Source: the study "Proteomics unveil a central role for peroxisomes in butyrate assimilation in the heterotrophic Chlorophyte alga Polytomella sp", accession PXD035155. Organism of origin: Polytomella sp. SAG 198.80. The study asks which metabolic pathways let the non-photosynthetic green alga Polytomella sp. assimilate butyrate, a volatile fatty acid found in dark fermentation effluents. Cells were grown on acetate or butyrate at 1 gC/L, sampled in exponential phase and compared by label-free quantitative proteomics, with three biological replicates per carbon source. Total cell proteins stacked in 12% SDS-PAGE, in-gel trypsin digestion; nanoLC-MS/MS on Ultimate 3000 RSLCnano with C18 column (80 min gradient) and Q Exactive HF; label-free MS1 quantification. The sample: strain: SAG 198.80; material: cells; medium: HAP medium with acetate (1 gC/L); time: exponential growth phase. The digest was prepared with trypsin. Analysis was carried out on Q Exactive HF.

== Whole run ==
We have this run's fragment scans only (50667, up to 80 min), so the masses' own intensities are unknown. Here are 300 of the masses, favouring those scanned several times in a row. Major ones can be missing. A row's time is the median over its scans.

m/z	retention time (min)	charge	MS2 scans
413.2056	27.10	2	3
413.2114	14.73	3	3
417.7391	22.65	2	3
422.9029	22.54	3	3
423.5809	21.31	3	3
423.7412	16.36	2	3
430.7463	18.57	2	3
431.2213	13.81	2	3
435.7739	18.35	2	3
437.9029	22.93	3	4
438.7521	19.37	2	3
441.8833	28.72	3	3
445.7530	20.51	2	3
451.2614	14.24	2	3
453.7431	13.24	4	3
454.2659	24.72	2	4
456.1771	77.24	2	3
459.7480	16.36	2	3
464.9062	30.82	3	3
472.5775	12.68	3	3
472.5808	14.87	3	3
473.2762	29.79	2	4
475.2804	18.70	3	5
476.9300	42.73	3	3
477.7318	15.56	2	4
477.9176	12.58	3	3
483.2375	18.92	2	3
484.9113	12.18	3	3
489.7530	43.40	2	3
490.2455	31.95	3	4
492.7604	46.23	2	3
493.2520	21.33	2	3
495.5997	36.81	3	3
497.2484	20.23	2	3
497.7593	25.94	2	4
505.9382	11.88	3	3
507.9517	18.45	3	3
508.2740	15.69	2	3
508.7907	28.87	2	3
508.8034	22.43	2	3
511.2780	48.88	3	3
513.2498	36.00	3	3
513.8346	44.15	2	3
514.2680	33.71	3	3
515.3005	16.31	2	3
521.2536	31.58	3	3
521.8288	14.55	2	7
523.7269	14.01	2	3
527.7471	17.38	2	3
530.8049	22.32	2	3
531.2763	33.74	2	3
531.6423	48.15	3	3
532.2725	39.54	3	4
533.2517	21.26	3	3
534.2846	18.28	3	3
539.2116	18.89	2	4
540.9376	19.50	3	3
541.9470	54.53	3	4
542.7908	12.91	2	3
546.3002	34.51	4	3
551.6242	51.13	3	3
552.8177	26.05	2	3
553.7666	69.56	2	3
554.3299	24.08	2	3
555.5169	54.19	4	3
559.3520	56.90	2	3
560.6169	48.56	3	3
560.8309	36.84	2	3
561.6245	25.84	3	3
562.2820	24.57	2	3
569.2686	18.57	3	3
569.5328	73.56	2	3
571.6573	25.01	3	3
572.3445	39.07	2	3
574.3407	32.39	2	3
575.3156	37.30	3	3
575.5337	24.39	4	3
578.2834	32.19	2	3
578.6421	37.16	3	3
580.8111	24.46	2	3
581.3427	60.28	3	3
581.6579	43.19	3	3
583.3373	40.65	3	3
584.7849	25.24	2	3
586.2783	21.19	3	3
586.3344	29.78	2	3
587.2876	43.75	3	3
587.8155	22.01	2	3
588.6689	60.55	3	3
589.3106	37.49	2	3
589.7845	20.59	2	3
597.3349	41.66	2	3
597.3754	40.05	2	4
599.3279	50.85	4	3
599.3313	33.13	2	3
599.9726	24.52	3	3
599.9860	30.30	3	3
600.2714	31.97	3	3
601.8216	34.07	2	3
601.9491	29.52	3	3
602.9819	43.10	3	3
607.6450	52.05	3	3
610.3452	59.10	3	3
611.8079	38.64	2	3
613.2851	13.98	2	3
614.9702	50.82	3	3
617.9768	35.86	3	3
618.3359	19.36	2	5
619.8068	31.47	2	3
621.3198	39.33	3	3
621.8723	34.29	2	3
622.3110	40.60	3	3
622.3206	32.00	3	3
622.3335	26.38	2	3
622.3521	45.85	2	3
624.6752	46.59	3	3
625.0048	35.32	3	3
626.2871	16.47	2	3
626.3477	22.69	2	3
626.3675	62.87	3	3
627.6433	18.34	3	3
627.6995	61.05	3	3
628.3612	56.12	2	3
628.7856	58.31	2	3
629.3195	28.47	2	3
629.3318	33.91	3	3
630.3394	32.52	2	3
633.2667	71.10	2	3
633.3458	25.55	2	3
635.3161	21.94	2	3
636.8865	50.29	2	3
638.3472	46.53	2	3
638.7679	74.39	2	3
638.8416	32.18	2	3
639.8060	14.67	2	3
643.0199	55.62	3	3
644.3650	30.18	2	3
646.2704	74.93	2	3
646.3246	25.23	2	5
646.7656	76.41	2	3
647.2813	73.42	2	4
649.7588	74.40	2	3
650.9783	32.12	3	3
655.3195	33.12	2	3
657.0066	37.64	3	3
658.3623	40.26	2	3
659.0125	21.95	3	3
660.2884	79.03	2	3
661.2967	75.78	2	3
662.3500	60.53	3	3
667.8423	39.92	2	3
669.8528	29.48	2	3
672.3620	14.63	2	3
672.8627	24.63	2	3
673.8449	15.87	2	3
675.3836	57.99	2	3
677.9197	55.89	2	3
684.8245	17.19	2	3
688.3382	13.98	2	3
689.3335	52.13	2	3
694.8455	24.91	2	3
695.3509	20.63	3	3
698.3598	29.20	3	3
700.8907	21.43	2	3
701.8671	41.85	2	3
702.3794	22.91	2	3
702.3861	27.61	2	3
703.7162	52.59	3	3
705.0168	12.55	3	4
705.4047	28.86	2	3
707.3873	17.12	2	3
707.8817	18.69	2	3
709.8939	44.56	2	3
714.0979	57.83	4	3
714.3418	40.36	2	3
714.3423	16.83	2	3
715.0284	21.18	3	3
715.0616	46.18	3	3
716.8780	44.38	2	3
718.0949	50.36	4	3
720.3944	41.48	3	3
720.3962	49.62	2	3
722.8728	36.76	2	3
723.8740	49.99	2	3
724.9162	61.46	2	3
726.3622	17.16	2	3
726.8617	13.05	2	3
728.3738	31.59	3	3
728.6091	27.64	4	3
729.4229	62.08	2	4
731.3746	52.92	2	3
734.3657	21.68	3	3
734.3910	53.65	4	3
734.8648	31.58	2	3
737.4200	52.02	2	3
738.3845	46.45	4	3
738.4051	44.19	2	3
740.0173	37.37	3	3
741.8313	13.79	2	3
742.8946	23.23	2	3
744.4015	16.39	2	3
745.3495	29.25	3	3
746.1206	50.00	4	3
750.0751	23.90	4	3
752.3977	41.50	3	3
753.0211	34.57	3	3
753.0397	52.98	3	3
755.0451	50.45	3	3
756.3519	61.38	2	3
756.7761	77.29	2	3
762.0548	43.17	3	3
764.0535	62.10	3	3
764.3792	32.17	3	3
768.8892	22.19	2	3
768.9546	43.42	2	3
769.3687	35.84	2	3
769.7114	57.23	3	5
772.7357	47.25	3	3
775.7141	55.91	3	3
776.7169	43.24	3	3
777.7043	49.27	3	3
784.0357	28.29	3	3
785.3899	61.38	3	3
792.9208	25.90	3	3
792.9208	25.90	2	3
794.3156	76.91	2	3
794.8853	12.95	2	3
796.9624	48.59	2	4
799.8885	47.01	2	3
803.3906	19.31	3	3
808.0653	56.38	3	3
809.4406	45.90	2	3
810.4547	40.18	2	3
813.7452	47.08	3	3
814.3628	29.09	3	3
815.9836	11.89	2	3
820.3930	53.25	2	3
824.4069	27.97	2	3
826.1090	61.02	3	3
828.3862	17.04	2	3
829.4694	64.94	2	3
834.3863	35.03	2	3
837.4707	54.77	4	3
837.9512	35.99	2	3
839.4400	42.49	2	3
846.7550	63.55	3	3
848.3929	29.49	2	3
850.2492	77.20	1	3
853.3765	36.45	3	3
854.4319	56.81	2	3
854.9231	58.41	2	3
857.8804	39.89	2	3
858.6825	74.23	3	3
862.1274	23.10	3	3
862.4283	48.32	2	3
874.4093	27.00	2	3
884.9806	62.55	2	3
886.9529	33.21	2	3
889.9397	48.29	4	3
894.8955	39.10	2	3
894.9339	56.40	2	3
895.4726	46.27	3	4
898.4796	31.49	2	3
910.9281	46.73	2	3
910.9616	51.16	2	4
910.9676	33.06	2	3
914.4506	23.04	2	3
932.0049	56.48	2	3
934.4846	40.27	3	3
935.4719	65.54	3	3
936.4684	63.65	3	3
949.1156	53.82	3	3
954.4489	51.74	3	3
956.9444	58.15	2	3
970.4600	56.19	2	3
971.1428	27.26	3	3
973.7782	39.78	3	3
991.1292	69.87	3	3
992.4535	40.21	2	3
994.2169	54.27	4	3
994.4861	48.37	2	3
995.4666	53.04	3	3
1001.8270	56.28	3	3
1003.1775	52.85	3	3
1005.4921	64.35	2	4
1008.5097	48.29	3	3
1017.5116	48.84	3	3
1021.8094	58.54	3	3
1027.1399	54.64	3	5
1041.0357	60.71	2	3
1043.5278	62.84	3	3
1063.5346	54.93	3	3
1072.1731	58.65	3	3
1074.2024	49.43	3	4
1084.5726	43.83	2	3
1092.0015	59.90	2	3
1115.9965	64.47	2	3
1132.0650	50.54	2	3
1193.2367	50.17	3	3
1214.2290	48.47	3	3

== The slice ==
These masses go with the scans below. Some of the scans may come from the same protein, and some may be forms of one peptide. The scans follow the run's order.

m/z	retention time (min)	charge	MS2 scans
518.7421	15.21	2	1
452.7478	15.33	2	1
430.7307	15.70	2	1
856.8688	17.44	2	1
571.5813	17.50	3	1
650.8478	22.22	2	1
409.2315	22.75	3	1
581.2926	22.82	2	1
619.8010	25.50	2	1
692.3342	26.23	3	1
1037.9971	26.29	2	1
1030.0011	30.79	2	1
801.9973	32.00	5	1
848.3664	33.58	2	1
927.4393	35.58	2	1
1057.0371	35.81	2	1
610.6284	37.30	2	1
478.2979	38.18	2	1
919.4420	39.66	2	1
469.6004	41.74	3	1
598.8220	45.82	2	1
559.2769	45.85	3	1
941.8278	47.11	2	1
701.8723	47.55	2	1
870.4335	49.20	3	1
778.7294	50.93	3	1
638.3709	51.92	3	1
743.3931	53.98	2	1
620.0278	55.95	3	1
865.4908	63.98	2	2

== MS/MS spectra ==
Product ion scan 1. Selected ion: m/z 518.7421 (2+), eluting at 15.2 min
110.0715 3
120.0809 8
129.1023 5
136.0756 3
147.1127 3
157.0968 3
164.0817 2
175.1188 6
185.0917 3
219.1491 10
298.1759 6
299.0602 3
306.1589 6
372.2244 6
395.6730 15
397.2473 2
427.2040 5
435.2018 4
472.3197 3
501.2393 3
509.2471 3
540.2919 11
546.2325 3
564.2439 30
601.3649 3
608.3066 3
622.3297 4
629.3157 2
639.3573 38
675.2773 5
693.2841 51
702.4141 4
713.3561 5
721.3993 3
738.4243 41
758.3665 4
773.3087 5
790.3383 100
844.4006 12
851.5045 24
Ranked matches:
1) FVPEEEMR, 0.99
Fragment assignments:
175.12: y1
306.16: y2
435.20: y3
564.24: y4
693.28: y5
790.34: y6
395.67: y6(2+)
546.23: y4-18
675.28: y5-18
773.31: y6-17
219.15: a2
120.08: imm F

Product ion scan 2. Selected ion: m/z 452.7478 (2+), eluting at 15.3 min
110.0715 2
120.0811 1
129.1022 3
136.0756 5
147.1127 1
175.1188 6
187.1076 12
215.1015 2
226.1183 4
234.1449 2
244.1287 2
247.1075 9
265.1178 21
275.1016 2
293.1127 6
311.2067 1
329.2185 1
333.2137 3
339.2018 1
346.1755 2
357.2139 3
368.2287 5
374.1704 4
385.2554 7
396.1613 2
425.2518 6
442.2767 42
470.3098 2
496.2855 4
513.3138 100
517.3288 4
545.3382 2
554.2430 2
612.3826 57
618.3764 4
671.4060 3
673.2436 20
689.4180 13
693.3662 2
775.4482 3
Ranked matches:
1) EYVAGPLR, 0.99
Fragment assignments:
175.12: y1
385.26: y3
442.28: y4
513.31: y5
612.38: y6
775.45: y7
293.11: b2
368.23: y3-17
425.25: y4-17
496.29: y5-17
275.10: b2-18
374.17: b3-18
265.12: a2
226.12: int. AGP
339.20: int. AGPL
136.08: imm Y

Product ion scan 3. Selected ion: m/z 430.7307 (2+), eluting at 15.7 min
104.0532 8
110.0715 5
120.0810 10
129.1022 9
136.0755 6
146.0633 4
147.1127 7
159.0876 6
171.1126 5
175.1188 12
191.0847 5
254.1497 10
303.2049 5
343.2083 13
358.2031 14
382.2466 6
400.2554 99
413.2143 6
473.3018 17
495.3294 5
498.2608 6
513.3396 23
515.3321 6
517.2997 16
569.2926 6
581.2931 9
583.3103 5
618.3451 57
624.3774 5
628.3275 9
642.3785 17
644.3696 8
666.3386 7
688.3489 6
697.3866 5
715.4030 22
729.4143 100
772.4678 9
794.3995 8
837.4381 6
Ranked matches:
1) MSELPGVK, 0.99
Fragment assignments:
147.11: y1
303.20: y3
400.26: y4
513.34: y5
642.38: y6
729.41: y7
129.10: y1-18
382.25: y4-18
624.38: y6-18
191.08: a2
254.15: int. PGV
104.05: imm M

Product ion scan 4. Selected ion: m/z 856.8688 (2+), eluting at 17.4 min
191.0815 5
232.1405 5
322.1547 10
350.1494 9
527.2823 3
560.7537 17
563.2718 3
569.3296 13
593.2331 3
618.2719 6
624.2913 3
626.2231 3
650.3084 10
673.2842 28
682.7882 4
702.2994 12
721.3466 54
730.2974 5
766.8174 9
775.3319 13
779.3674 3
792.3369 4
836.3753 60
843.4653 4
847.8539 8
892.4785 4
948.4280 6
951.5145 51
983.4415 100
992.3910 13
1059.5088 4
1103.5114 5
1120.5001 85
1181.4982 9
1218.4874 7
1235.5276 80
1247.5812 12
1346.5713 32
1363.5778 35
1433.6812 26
Ranked matches:
1) YWQDHFDASTTEGR, 0.99
Fragment assignments:
232.14: y2
563.27: y5
650.31: y6
721.35: y7
836.38: y8
983.44: y9
1120.50: y10
560.75: y10(2+)
1235.53: y11
618.27: y11(2+)
1363.58: y12
775.33: y13(2+)
350.15: b2
593.23: b4
730.30: b5
992.39: b7
1218.49: y11-17
1346.57: y12-17
673.28: y12-18(2+)
766.82: y13-17(2+)
322.15: a2
702.30: a5
847.85: prec-18(2+)

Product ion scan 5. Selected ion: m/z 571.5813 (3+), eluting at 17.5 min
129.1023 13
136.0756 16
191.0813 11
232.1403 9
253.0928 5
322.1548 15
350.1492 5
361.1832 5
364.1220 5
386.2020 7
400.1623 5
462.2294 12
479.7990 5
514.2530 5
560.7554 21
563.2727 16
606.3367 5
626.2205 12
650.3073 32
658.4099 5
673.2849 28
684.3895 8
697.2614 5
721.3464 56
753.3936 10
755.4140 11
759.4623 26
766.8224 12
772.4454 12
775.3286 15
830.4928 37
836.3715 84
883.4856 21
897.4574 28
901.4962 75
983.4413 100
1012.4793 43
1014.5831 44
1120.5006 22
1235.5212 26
The same neutral mass as scan 4, in a different charge state and at about the same time. Shared peaks include scan 4's y6, y7, y8, y9, y10, y10(2+), y11 and y13(2+).
Ranked matches:
1) YWQDHFDASTTEGR, 0.99
Fragment assignments:
232.14: y2
361.18: y3
462.23: y4
563.27: y5
650.31: y6
721.35: y7
836.37: y8
983.44: y9
1120.50: y10
560.76: y10(2+)
1235.52: y11
775.33: y13(2+)
350.15: b2
673.28: y12-18(2+)
766.82: y13-17(2+)
322.15: a2
253.09: int. DH
400.16: int. DHF
136.08: imm Y

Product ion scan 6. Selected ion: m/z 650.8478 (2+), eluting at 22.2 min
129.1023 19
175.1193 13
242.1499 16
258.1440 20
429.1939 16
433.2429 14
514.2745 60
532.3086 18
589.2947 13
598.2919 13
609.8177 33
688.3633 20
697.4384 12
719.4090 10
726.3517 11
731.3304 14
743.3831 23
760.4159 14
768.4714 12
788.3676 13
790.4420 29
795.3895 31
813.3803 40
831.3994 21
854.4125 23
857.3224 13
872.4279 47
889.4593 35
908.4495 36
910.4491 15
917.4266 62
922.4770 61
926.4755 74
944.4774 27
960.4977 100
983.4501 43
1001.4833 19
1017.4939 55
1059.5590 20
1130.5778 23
Ranked matches:
1) AGIVAEEVVQSAK, 0.90
Fragment assignments:
433.24: y4
532.31: y5
760.42: y7
889.46: y8
960.50: y9
1059.56: y10
242.15: b3
129.10: y1-18
743.38: y7-17
872.43: y8-17
429.19: int. VAEE

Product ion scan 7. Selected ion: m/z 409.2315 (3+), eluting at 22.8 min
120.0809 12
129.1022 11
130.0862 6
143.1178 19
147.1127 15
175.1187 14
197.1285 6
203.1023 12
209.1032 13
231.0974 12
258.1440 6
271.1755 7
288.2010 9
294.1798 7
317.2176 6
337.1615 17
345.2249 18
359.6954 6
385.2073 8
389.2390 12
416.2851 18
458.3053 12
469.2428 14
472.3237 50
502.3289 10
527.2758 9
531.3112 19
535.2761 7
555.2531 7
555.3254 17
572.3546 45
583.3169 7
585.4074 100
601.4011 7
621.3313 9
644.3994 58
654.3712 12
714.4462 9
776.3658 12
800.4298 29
Ranked matches:
1) AHQAFVNLGLR, 0.99
Fragment assignments:
175.12: y1
288.20: y2
345.22: y3
458.31: y4
572.35: y5
209.10: b2
337.16: b3
271.18: y2-17
555.33: y5-17
120.08: imm F

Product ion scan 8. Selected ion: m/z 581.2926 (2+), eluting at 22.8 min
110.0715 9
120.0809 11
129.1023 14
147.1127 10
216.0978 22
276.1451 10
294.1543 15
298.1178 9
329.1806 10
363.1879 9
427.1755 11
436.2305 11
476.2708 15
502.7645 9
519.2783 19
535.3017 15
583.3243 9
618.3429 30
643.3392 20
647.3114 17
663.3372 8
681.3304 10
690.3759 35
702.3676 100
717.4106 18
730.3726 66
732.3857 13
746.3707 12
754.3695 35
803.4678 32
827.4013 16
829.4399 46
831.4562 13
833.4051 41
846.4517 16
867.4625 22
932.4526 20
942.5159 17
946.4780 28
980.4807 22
Ranked matches:
1) TNIMPELSEK, 0.99
Fragment assignments:
147.11: y1
363.19: y3
476.27: y4
702.37: y6
833.41: y7
216.10: b2
329.18: b3
129.10: y1-18
294.15: y5-18(2+)

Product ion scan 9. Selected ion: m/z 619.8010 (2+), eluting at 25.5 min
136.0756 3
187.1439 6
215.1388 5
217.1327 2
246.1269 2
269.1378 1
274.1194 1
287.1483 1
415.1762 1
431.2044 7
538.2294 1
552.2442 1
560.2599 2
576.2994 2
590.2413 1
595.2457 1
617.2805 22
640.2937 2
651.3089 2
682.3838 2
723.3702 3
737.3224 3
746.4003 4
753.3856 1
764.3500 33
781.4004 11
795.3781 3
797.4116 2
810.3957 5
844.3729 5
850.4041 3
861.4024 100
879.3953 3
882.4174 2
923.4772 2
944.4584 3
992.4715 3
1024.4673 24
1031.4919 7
Ranked matches:
1) TLYPFGQC[Carbamidomethyl]PR, 0.99
Fragment assignments:
560.26: y4
617.28: y5
764.35: y6
861.40: y7
431.20: y7(2+)
1024.47: y8
215.14: b2
415.18: y3-17
844.37: y7-17
187.14: a2
590.24: int. PFGQC[Carbamidomethyl]
136.08: imm Y

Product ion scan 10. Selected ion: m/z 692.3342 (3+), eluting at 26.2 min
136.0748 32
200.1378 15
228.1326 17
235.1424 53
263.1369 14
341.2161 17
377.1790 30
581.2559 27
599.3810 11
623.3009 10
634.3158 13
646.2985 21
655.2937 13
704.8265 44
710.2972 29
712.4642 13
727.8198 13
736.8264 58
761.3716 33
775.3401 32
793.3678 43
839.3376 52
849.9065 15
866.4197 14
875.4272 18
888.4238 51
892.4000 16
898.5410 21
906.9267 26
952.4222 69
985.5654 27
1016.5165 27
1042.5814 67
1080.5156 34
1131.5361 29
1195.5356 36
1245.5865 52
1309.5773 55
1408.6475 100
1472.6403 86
Ranked matches:
1) YVNLIYNDKLEESAM[Oxidation]EK, 0.99
Fragment assignments:
581.26: y5
710.30: y6
839.34: y7
952.42: y8
1080.52: y9
1195.54: y10
1309.58: y11
655.29: y11(2+)
1472.64: y12
736.83: y12(2+)
793.37: y13(2+)
849.91: y14(2+)
906.93: y15(2+)
263.14: b2
377.18: b3
646.30: y6-64
775.34: y7-64
888.42: y8-64
1016.52: y9-64
1131.54: y10-64
1245.59: y11-64
623.30: y11-64(2+)
1408.65: y12-64
704.83: y12-64(2+)
727.82: y12-18(2+)
761.37: y13-64(2+)
235.14: a2
200.14: int. NL-28
228.13: int. NL
341.22: int. NLI
136.07: imm Y

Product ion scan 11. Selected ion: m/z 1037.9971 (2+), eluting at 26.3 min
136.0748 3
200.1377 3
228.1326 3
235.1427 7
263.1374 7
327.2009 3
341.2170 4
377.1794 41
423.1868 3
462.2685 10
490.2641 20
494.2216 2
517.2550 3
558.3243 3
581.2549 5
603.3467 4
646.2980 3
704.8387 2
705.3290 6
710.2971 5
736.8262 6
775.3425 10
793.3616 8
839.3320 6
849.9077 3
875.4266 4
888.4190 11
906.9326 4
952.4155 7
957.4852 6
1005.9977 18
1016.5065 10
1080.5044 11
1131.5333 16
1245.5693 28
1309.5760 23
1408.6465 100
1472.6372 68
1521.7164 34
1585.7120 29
Same neutral mass as scan 10, at another charge and at about the same time. The peaks in common include scan 10's y8, y9, y11, y12, y12(2+), y13(2+), y14(2+) and y15(2+).
Ranked matches:
1) YVNLIYNDKLEESAM[Oxidation]EK, 0.99
Fragment assignments:
423.19: y3
494.22: y4
581.25: y5
710.30: y6
839.33: y7
952.42: y8
1080.50: y9
1309.58: y11
1472.64: y12
736.83: y12(2+)
1585.71: y13
793.36: y13(2+)
849.91: y14(2+)
906.93: y15(2+)
263.14: b2
377.18: b3
490.26: b4
603.35: b5
517.26: y5-64
775.34: y7-64
888.42: y8-64
646.30: y11-18(2+)
1408.65: y12-64
235.14: a2
462.27: a4
1006.00: prec-64(2+)
200.14: int. NL-28
228.13: int. NL
327.20: int. VNL
341.22: int. NLI
136.07: imm Y

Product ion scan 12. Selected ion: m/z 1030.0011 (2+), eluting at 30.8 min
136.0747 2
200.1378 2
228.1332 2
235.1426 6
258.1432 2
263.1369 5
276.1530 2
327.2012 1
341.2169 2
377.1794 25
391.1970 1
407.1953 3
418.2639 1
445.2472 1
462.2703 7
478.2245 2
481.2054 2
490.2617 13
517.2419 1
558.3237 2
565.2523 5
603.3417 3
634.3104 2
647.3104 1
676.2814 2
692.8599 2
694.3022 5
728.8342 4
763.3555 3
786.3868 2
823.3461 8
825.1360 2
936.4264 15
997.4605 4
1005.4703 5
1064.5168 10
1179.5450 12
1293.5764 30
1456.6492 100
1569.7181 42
Against scan 11, this peptide measures about 15.99 Da lighter. The peaks in common include scan 11's b2, b3, b4 and b5. Moved by the same mass: that scan's y3 to 407.20, y4 to 478.22, y5 to 565.25, y6 to 694.30, y7 to 823.35.
Ranked matches:
1) YVNLIYNDKLEESAMEK, 0.99
Fragment assignments:
276.15: y2
407.20: y3
478.22: y4
565.25: y5
694.30: y6
823.35: y7
936.43: y8
1064.52: y9
1179.55: y10
1293.58: y11
647.31: y11(2+)
1456.65: y12
728.83: y12(2+)
1569.72: y13
263.14: b2
377.18: b3
490.26: b4
603.34: b5
258.14: y2-18
676.28: y6-18
235.14: a2
462.27: a4
200.14: int. NL-28
228.13: int. NL
327.20: int. VNL
341.22: int. NLI
391.20: int. IYN
136.07: imm Y

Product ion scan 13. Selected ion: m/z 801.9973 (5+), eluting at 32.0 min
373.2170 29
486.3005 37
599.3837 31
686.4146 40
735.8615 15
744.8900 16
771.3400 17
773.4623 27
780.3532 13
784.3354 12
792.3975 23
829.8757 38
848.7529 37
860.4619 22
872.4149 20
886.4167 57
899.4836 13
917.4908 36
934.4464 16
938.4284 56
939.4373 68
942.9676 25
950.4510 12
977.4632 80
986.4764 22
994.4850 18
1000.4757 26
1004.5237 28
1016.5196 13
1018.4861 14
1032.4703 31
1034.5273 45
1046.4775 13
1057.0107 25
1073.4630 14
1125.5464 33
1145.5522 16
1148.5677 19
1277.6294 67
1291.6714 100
Ranked matches:
1) IPGC[Carbamidomethyl]NVALEHEDHSVLIIN[Deamidated]HPPTPSSDASGSSSLLPTR, 0.80
2) IPGC[Carbamidomethyl]NVALEHEDHSVLIINHPPTPSSDASGSSSLLPTR isolated at M+1, 0.10
Fragment assignments, taking the likeliest candidate:
373.22: y3
486.30: y4
599.38: y5
686.41: y6
773.46: y7
860.46: y8
917.49: y9
1004.52: y10
1277.63: y13
780.35: b14(2+)
829.88: b15(2+)
886.42: b16(2+)
942.97: b17(2+)
1057.01: b19(2+)
1125.55: b20(2+)
939.44: b26(3+)
899.48: y9-18
771.34: b14-18(2+)
934.45: b17-17(2+)

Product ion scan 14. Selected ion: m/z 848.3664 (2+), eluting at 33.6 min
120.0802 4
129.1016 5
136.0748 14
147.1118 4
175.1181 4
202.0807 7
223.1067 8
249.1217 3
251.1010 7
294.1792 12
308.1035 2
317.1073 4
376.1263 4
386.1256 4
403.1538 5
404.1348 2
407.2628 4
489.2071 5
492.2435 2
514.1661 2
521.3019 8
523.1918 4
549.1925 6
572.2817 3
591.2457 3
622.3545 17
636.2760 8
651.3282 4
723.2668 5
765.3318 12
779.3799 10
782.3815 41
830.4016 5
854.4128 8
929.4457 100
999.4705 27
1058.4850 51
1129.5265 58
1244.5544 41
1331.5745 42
Ranked matches:
1) YSNSDAEFC[Carbamidomethyl]TNIFK, 0.99
Fragment assignments:
147.11: y1
294.18: y2
407.26: y3
521.30: y4
622.35: y5
782.38: y6
929.45: y7
1058.49: y8
1129.53: y9
1244.55: y10
1331.57: y11
251.10: b2
129.10: y1-18
549.19: b5-18
223.11: a2
202.08: int. SN
308.10: int. FC[Carbamidomethyl]
317.11: int. NSD
376.13: int. C[Carbamidomethyl]TN
489.21: int. C[Carbamidomethyl]TNI
523.19: int. FC[Carbamidomethyl]TN
120.08: imm F
136.07: imm Y

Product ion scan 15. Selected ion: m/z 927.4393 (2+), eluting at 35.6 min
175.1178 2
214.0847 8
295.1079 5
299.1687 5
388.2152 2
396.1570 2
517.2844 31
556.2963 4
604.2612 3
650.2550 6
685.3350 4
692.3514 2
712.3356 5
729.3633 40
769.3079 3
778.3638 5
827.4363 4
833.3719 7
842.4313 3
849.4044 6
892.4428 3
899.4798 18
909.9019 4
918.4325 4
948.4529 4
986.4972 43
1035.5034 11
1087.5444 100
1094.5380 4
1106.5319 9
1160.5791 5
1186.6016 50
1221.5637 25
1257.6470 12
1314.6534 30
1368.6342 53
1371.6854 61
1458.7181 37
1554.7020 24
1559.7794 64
Ranked matches:
1) FM[Oxidation]TSGGAVTSGLPDGWVR, 0.99
Fragment assignments:
175.12: y1
517.28: y4
729.36: y6
842.43: y7
899.48: y8
986.50: y9
1087.54: y10
1186.60: y11
1257.65: y12
1314.65: y13
1371.69: y14
1458.72: y15
1559.78: y16
295.11: b2
396.16: b3
712.34: y6-17
650.26: b7-18
918.43: prec-18(2+)

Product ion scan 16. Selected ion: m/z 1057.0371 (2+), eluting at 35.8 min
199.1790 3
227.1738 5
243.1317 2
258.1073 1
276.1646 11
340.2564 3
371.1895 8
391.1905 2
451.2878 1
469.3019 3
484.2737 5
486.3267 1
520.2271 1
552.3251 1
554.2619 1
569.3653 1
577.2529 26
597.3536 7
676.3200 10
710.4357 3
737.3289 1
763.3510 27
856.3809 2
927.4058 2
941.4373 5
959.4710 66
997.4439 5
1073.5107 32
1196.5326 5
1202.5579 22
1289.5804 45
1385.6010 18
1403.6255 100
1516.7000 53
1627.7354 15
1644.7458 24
Ranked matches:
1) LILEQINSENPVSVGEDTR, 0.99
Fragment assignments:
276.16: y2
391.19: y3
520.23: y4
577.25: y5
676.32: y6
763.35: y7
959.47: y9
1073.51: y10
1202.56: y11
1289.58: y12
1403.63: y13
1516.70: y14
227.17: b2
340.26: b3
469.30: b4
597.35: b5
710.44: b6
1385.60: y13-18
1627.74: y15-17
451.29: b4-18
199.18: a2
243.13: int. LE
258.11: int. EQ
371.19: int. LEQ
484.27: int. ILEQ

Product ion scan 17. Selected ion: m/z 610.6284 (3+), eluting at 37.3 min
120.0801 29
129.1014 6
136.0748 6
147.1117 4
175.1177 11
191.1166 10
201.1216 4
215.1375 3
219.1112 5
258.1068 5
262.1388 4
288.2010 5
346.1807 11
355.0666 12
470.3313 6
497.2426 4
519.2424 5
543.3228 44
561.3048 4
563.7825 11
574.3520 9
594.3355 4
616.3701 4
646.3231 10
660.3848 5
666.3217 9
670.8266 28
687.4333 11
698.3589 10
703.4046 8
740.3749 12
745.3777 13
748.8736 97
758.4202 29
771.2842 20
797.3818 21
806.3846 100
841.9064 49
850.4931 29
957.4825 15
Ranked matches:
1) FADGVVDIC[Carbamidomethyl]QSNTILR and a sodium ion in place of a proton (+21.982 Da), position not fixed by the fragments, 0.90
Fragment assignments:
175.12: y1
288.20: y2
616.37: y5
703.40: y6
670.83: y11(2+)
748.87: y13(2+)
806.38: y14(2+)
841.91: y15(2+)
219.11: b2
797.38: y14-18(2+)
191.12: a2
215.14: int. TI
120.08: imm F

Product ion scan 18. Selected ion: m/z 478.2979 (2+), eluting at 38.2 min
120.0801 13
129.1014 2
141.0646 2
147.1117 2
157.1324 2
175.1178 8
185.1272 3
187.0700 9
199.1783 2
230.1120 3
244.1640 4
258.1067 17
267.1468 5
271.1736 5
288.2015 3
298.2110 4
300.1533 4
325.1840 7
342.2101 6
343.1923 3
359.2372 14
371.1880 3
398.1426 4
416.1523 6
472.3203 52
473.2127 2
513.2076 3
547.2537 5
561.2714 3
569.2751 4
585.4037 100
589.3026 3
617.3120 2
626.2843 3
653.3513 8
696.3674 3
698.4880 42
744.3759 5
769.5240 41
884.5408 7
Ranked matches:
1) ADALLIALR, 0.99
Fragment assignments:
175.12: y1
288.20: y2
359.24: y3
472.32: y4
585.40: y5
698.49: y6
769.52: y7
187.07: b2
258.11: b3
371.19: b4
271.17: y2-17
342.21: y3-17
230.11: a3
343.19: a4
157.13: int. AL-28
185.13: int. AL
298.21: int. ALL
300.15: int. DAL

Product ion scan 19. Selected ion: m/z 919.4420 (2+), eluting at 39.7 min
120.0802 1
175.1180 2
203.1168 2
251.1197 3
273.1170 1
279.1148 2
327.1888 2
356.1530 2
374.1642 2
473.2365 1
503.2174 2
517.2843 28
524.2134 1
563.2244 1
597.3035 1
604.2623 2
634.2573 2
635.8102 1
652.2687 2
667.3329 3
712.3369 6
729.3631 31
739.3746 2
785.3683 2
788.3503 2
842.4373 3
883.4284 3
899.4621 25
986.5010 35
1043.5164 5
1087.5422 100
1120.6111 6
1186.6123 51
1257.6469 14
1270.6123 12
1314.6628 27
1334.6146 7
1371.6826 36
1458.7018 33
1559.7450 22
Compared with scan 15, this peptide measures about 15.99 Da lighter. The peaks in common include scan 15's y8, y9, y10, y11, y12, y13, y14 and y15. Shifted by that mass: scan 15's b2 to 279.11.
Ranked matches:
1) FMTSGGAVTSGLPDGWVR, 0.99
Fragment assignments:
175.12: y1
517.28: y4
729.36: y6
842.44: y7
899.46: y8
986.50: y9
1087.54: y10
1186.61: y11
1257.65: y12
1314.66: y13
1371.68: y14
1458.70: y15
1559.75: y16
279.11: b2
524.21: b5
652.27: b7
712.34: y6-17
563.22: b6-18
634.26: b7-18
251.12: a2
273.12: int. SGGA
120.08: imm F

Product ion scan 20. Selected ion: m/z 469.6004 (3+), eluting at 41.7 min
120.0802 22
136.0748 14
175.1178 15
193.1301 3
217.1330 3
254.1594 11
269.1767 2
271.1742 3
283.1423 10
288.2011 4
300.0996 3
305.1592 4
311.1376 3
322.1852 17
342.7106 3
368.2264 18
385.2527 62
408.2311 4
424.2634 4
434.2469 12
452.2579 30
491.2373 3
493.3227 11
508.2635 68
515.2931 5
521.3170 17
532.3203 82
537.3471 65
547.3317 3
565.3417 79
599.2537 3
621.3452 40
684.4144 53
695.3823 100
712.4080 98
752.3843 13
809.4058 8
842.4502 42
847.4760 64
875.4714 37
Ranked matches:
1) PRPTIFYFPLR, 0.99
Fragment assignments:
175.12: y1
288.20: y2
385.25: y3
193.13: y3(2+)
532.32: y4
695.38: y5
842.45: y6
254.16: b2
452.26: b4
565.34: b5
712.41: b6
875.47: b7
271.17: y2-17
368.23: y3-17
515.29: y4-17
434.25: b4-18
547.33: b5-18
424.26: a4
537.35: a5
684.41: a6
847.48: a7
283.14: int. FY-28
311.14: int. FY
120.08: imm F
136.07: imm Y

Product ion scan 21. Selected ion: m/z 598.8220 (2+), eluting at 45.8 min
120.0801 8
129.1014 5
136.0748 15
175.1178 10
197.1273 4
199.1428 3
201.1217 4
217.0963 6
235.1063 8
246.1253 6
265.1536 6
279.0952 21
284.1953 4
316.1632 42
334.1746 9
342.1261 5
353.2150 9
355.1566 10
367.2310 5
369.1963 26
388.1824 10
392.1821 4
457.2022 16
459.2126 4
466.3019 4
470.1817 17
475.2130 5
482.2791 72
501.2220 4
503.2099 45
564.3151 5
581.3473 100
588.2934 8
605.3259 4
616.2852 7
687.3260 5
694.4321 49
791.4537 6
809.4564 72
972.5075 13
Ranked matches:
1) [Gln->pyro-Glu]-QLYDIVLGHR, 0.99
Fragment assignments:
175.12: y1
369.20: y3
482.28: y4
581.35: y5
694.43: y6
809.46: y7
388.18: b3
503.21: b4
564.32: y5-17
791.45: y7-18
197.13: a2
475.21: a4
279.10: int. YD
136.07: imm Y

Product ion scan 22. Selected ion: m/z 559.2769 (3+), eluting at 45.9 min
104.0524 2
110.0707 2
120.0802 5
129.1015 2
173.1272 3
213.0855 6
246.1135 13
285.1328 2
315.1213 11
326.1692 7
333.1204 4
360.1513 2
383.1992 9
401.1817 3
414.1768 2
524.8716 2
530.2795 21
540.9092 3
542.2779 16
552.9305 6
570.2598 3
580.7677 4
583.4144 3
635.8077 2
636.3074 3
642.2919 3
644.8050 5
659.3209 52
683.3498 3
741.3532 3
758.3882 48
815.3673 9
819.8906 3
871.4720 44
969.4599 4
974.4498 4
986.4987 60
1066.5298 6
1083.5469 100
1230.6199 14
Ranked matches:
1) MNSIFPDLVEFHAR, 0.99
Fragment assignments:
530.28: y4
659.32: y5
758.39: y6
871.47: y7
986.50: y8
1083.55: y9
542.28: y9(2+)
1230.62: y10
333.12: b3
642.29: y5-17
1066.53: y9-17
213.09: int. PD
285.13: int. FH
326.17: int. PDL
360.15: int. FPD
414.18: int. EFH
104.05: imm M
110.07: imm H
120.08: imm F

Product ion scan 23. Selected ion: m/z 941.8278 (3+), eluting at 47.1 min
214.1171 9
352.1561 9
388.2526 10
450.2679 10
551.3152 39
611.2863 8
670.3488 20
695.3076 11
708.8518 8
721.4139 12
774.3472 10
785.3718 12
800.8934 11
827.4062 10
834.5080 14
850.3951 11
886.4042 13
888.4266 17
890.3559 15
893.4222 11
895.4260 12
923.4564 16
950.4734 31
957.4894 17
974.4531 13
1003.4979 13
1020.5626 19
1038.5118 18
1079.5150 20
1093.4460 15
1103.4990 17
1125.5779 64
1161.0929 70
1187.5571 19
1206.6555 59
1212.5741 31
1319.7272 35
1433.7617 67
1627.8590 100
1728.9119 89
Ranked matches:
1) VNSSLAGSTYITGHNLSVADLAVYGAIK isolated at M+2, 0.85
Fragment assignments:
388.25: y4
551.32: y5
721.41: y7
834.51: y8
1020.56: y10
1206.66: y12
1319.73: y13
1433.76: y14
1627.86: y16
1728.91: y17
1125.58: y22(2+)
1161.09: y23(2+)
214.12: b2

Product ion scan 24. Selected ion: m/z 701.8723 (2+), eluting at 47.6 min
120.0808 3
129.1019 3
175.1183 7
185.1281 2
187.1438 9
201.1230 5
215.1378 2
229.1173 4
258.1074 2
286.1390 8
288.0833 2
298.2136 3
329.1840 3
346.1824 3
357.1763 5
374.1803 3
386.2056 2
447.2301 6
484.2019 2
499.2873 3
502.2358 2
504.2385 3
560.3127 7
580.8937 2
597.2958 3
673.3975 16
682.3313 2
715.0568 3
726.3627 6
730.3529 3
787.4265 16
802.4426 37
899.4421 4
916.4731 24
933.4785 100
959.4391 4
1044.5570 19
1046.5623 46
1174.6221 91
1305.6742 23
Ranked matches:
1) VEGAIMELITGNR, 0.99
Fragment assignments:
175.12: y1
346.18: y3
447.23: y4
560.31: y5
673.40: y6
802.44: y7
933.48: y8
1046.56: y9
1174.62: y11
229.12: b2
286.14: b3
357.18: b4
201.12: a2
329.18: a4
185.13: int. AI
187.14: int. IT-28
215.14: int. IT
258.11: int. EGA
386.21: int. ITGN

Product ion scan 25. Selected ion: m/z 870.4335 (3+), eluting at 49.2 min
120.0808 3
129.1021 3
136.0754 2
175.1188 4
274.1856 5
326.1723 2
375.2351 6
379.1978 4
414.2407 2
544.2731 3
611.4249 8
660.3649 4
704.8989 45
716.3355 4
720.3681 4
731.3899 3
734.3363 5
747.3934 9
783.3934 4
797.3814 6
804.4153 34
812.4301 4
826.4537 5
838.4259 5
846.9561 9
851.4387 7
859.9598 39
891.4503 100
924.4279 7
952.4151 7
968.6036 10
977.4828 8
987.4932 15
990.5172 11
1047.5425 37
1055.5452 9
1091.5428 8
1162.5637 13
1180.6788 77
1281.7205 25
Ranked matches:
1) YVSATTEPLDSLGLDGVSGSGLDLSR, 0.90
Fragment assignments:
175.12: y1
375.24: y3
660.36: y6
747.39: y7
804.42: y8
891.45: y9
990.52: y10
1047.54: y11
1162.56: y12
734.34: b7-18
326.17: int. PLD
136.08: imm Y

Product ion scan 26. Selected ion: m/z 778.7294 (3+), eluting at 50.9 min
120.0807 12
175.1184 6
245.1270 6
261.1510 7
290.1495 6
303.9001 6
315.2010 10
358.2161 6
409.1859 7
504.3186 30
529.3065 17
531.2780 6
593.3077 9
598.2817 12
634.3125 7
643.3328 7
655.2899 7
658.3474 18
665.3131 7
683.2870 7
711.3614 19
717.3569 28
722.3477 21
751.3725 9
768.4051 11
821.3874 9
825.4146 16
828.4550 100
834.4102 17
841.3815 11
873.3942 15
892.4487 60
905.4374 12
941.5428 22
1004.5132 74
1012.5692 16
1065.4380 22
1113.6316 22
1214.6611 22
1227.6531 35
Ranked matches:
1) AFSQDPQVAVNTALGLEALSM[Oxidation]R, 0.90
Fragment assignments:
175.12: y1
409.19: y3
593.31: y5
722.35: y6
892.45: y8
873.39: b8
529.31: y5-64
658.35: y6-64
828.46: y8-64
941.54: y9-64
1012.57: y10-64
120.08: imm F

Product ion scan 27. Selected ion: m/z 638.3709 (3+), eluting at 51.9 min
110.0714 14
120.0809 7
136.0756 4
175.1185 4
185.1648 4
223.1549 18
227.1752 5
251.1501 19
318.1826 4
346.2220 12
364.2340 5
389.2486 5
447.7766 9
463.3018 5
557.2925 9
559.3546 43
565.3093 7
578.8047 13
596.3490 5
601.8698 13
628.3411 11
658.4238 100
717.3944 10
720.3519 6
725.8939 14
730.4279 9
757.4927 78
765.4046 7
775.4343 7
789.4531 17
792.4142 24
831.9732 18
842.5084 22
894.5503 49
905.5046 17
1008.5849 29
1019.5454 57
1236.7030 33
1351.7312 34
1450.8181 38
Ranked matches:
1) HLLVVDDLNHVVGIITR, 0.99
Fragment assignments:
175.12: y1
389.25: y3
559.35: y5
658.42: y6
757.49: y7
894.55: y8
447.78: y8(2+)
1008.58: y9
1236.70: y11
1351.73: y12
725.89: y13(2+)
775.43: y14(2+)
831.97: y15(2+)
251.15: b2
364.23: b3
463.30: b4
792.41: b7
905.50: b8
1019.55: b9
578.80: b10(2+)
628.34: b11(2+)
717.39: y13-17(2+)
346.22: b3-18
223.15: a2
227.18: int. LL
110.07: imm H

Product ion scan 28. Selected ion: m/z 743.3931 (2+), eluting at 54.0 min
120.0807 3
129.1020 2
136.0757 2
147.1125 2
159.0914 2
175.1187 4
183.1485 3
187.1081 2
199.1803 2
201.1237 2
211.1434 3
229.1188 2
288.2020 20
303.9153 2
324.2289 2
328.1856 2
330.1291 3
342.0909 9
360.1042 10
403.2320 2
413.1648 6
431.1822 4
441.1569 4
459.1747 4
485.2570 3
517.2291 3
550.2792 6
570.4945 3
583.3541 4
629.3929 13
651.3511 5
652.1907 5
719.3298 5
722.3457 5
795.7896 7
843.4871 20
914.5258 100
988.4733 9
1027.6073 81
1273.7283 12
Ranked matches:
1) EDDVIAVDLLDIR, 0.99
Fragment assignments:
175.12: y1
288.20: y2
403.23: y3
629.39: y5
843.49: y7
914.53: y8
1027.61: y9
360.10: b3
459.17: b4
342.09: b3-18
441.16: b4-18
201.12: int. DL-28
229.12: int. DL
328.19: int. DVI
330.13: int. DDV

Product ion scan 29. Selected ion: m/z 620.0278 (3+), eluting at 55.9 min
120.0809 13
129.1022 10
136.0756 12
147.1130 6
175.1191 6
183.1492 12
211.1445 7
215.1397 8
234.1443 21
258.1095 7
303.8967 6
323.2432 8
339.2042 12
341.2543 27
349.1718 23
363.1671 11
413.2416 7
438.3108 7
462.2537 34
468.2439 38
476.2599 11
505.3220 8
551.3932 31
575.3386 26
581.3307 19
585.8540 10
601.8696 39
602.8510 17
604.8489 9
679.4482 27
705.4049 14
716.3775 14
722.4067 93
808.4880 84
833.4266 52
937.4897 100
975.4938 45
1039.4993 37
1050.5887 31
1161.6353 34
Ranked matches:
1) KIVPIQELSQFLLDSK, 0.99
Fragment assignments:
147.11: y1
234.14: y2
349.17: y3
462.25: y4
575.34: y5
722.41: y6
937.49: y8
1050.59: y9
341.25: b3
438.31: b4
551.39: b5
679.45: b6
808.49: b7
129.10: y1-18
833.43: y7-17
323.24: b3-18
211.14: b4-17(2+)
258.11: int. QE
339.20: int. PIQ
363.17: int. SQF
468.24: int. PIQE
581.33: int. PIQEL
120.08: imm F

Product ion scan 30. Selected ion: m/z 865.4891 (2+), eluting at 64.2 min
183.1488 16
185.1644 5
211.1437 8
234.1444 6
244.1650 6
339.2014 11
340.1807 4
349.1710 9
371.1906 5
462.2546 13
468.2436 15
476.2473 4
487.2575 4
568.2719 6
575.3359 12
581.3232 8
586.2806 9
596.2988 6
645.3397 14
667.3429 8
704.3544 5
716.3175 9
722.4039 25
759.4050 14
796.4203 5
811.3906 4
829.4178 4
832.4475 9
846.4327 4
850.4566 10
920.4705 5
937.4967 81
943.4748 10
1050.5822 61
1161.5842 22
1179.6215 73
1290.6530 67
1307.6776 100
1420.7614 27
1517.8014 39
Relative to scan 29, the neutral mass is about 128.10 Da lighter. Recurring here: scan 29's y2, y3, y4, y5, y6, y8 and y9.
Ranked matches:
1) IVPIQELSQFLLDSK, 0.99
Fragment assignments:
234.14: y2
349.17: y3
462.25: y4
575.34: y5
722.40: y6
850.46: y7
937.50: y8
1050.58: y9
1179.62: y10
1307.68: y11
1420.76: y12
1517.80: y13
759.41: y13(2+)
832.45: y7-18
920.47: y8-17
1290.65: y11-17
645.34: y11-18(2+)
185.16: a2
183.15: int. PI-28
211.14: int. PI
339.20: int. PIQ
371.19: int. IQE
468.24: int. PIQE
476.25: int. LSQF
581.32: int. PIQEL

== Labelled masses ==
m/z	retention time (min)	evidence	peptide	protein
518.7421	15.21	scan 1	FVPEEEMR	tRNA-binding domain-containing protein (A0A7S0VRF5)
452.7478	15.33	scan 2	EYVAGPLR	glutathione transferase (A0A7S0V6R1)
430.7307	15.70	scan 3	MSELPGVK	glutathione transferase (A0A7S0V6R1)
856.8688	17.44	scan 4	YWQDHFDASTTEGR	glutathione transferase (A0A7S0V6R1)
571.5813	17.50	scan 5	YWQDHFDASTTEGR	glutathione transferase (A0A7S0V6R1)
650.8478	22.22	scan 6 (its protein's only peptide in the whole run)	AGIVAEEVVQSAK	DNA-directed RNA polymerase III subunit RPC3 (A0A7S0YAY5) (rests on one peptide)
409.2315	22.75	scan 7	AHQAFVNLGLR	CBS domain-containing protein (A0A7S0ULL4)
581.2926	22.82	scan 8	TNIMPELSEK	Uncharacterized protein (A0A7S0VAJ8)
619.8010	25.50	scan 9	TLYPFGQC[Carbamidomethyl]PR	glutathione transferase (A0A7S0V6R1)
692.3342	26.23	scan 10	YVNLIYNDKLEESAM[Oxidation]EK	glutathione transferase (A0A7S0V6R1)
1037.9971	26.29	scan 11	YVNLIYNDKLEESAM[Oxidation]EK	glutathione transferase (A0A7S0V6R1)
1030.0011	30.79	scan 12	YVNLIYNDKLEESAMEK	glutathione transferase (A0A7S0V6R1)
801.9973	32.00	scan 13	IPGC[Carbamidomethyl]NVALEHEDHSVLIIN[Deamidated]HPPTPSSDASGSSSLLPTR (uncertain)	DUF155 domain-containing protein (A0A7S0UN55)
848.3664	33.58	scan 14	YSNSDAEFC[Carbamidomethyl]TNIFK	Uncharacterized protein (A0A7S0VAJ8)
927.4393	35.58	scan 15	FM[Oxidation]TSGGAVTSGLPDGWVR	tRNA-binding domain-containing protein (A0A7S0VRF5)
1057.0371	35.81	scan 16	LILEQINSENPVSVGEDTR	WW domain-containing protein (A0A7S0YAY8)
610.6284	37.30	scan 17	FADGVVDIC[Carbamidomethyl]QSNTILR with a sodium ion in place of a proton (+21.982 Da) (unlocalised)	glutathione transferase (A0A7S0V6R1)
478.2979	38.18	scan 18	ADALLIALR	DUF155 domain-containing protein (A0A7S0UN55)
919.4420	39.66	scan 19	FMTSGGAVTSGLPDGWVR	tRNA-binding domain-containing protein (A0A7S0VRF5)
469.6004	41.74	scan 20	PRPTIFYFPLR	glutathione transferase (A0A7S0V6R1)
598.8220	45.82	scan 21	[Gln->pyro-Glu]-QLYDIVLGHR	Uncharacterized protein (A0A7S0VAJ8)
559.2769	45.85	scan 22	MNSIFPDLVEFHAR	glutathione transferase (A0A7S0V6R1)
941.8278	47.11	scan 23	VNSSLAGSTYITGHNLSVADLAVYGAIK isolated at M+2	tRNA-binding domain-containing protein (A0A7S0VRF5)
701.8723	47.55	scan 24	VEGAIMELITGNR	WW domain-containing protein (A0A7S0YAY8)
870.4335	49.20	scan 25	YVSATTEPLDSLGLDGVSGSGLDLSR	CBS domain-containing protein (A0A7S0ULL4)
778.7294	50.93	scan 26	AFSQDPQVAVNTALGLEALSM[Oxidation]R	Uncharacterized protein (A0A7S0VAJ8)
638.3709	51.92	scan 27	HLLVVDDLNHVVGIITR	CBS domain-containing protein (A0A7S0ULL4)
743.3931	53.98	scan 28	EDDVIAVDLLDIR	tRNA-binding domain-containing protein (A0A7S0VRF5)
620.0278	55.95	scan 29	KIVPIQELSQFLLDSK	DUF155 domain-containing protein (A0A7S0UN55)
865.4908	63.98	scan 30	IVPIQELSQFLLDSK	DUF155 domain-containing protein (A0A7S0UN55)

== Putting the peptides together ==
- Scans 1, 15, 19, 23 and 28: 4 peptides of tRNA-binding domain-containing protein (PPAR00522_LOCUS20775, A0A7S0VRF5, Polytomella parva). These scans cover residues 119-146, 298-310, 348-355 and 447-464 of its 464 residues.
- Scans 2, 3, 4, 5, 9, 10, 11, 12, 17, 20 and 22: 8 peptides of glutathione transferase (PPAR00522_LOCUS13798, A0A7S0V6R1, Polytomella parva). These scans cover residues 2-12, 44-69, 102-132 and 178-207 of its 217 residues.
- Scans 7, 25 and 27: 3 peptides of CBS domain-containing protein (PPAR00522_LOCUS2485, A0A7S0ULL4, Polytomella parva). These scans cover residues 323-348 and 373-400 of its 487 residues.
- Scans 8, 14, 21 and 26: 4 peptides of Uncharacterized protein (PPAR00522_LOCUS17447, A0A7S0VAJ8, Polytomella parva). These scans cover residues 101-110, 132-145, 196-217 and 235-244 of its 254 residues.
- Scans 13, 18, 29 and 30: 4 peptides of DUF155 domain-containing protein (PPAR00522_LOCUS354, A0A7S0UN55, Polytomella parva). These scans cover residues 156-193, 322-330 and 418-433 of its 479 residues.
- Scans 16 and 24: 2 peptides of WW domain-containing protein (PPAR00522_LOCUS6540, A0A7S0YAY8, Polytomella parva). These scans cover residues 154-172 and 311-323 of its 455 residues.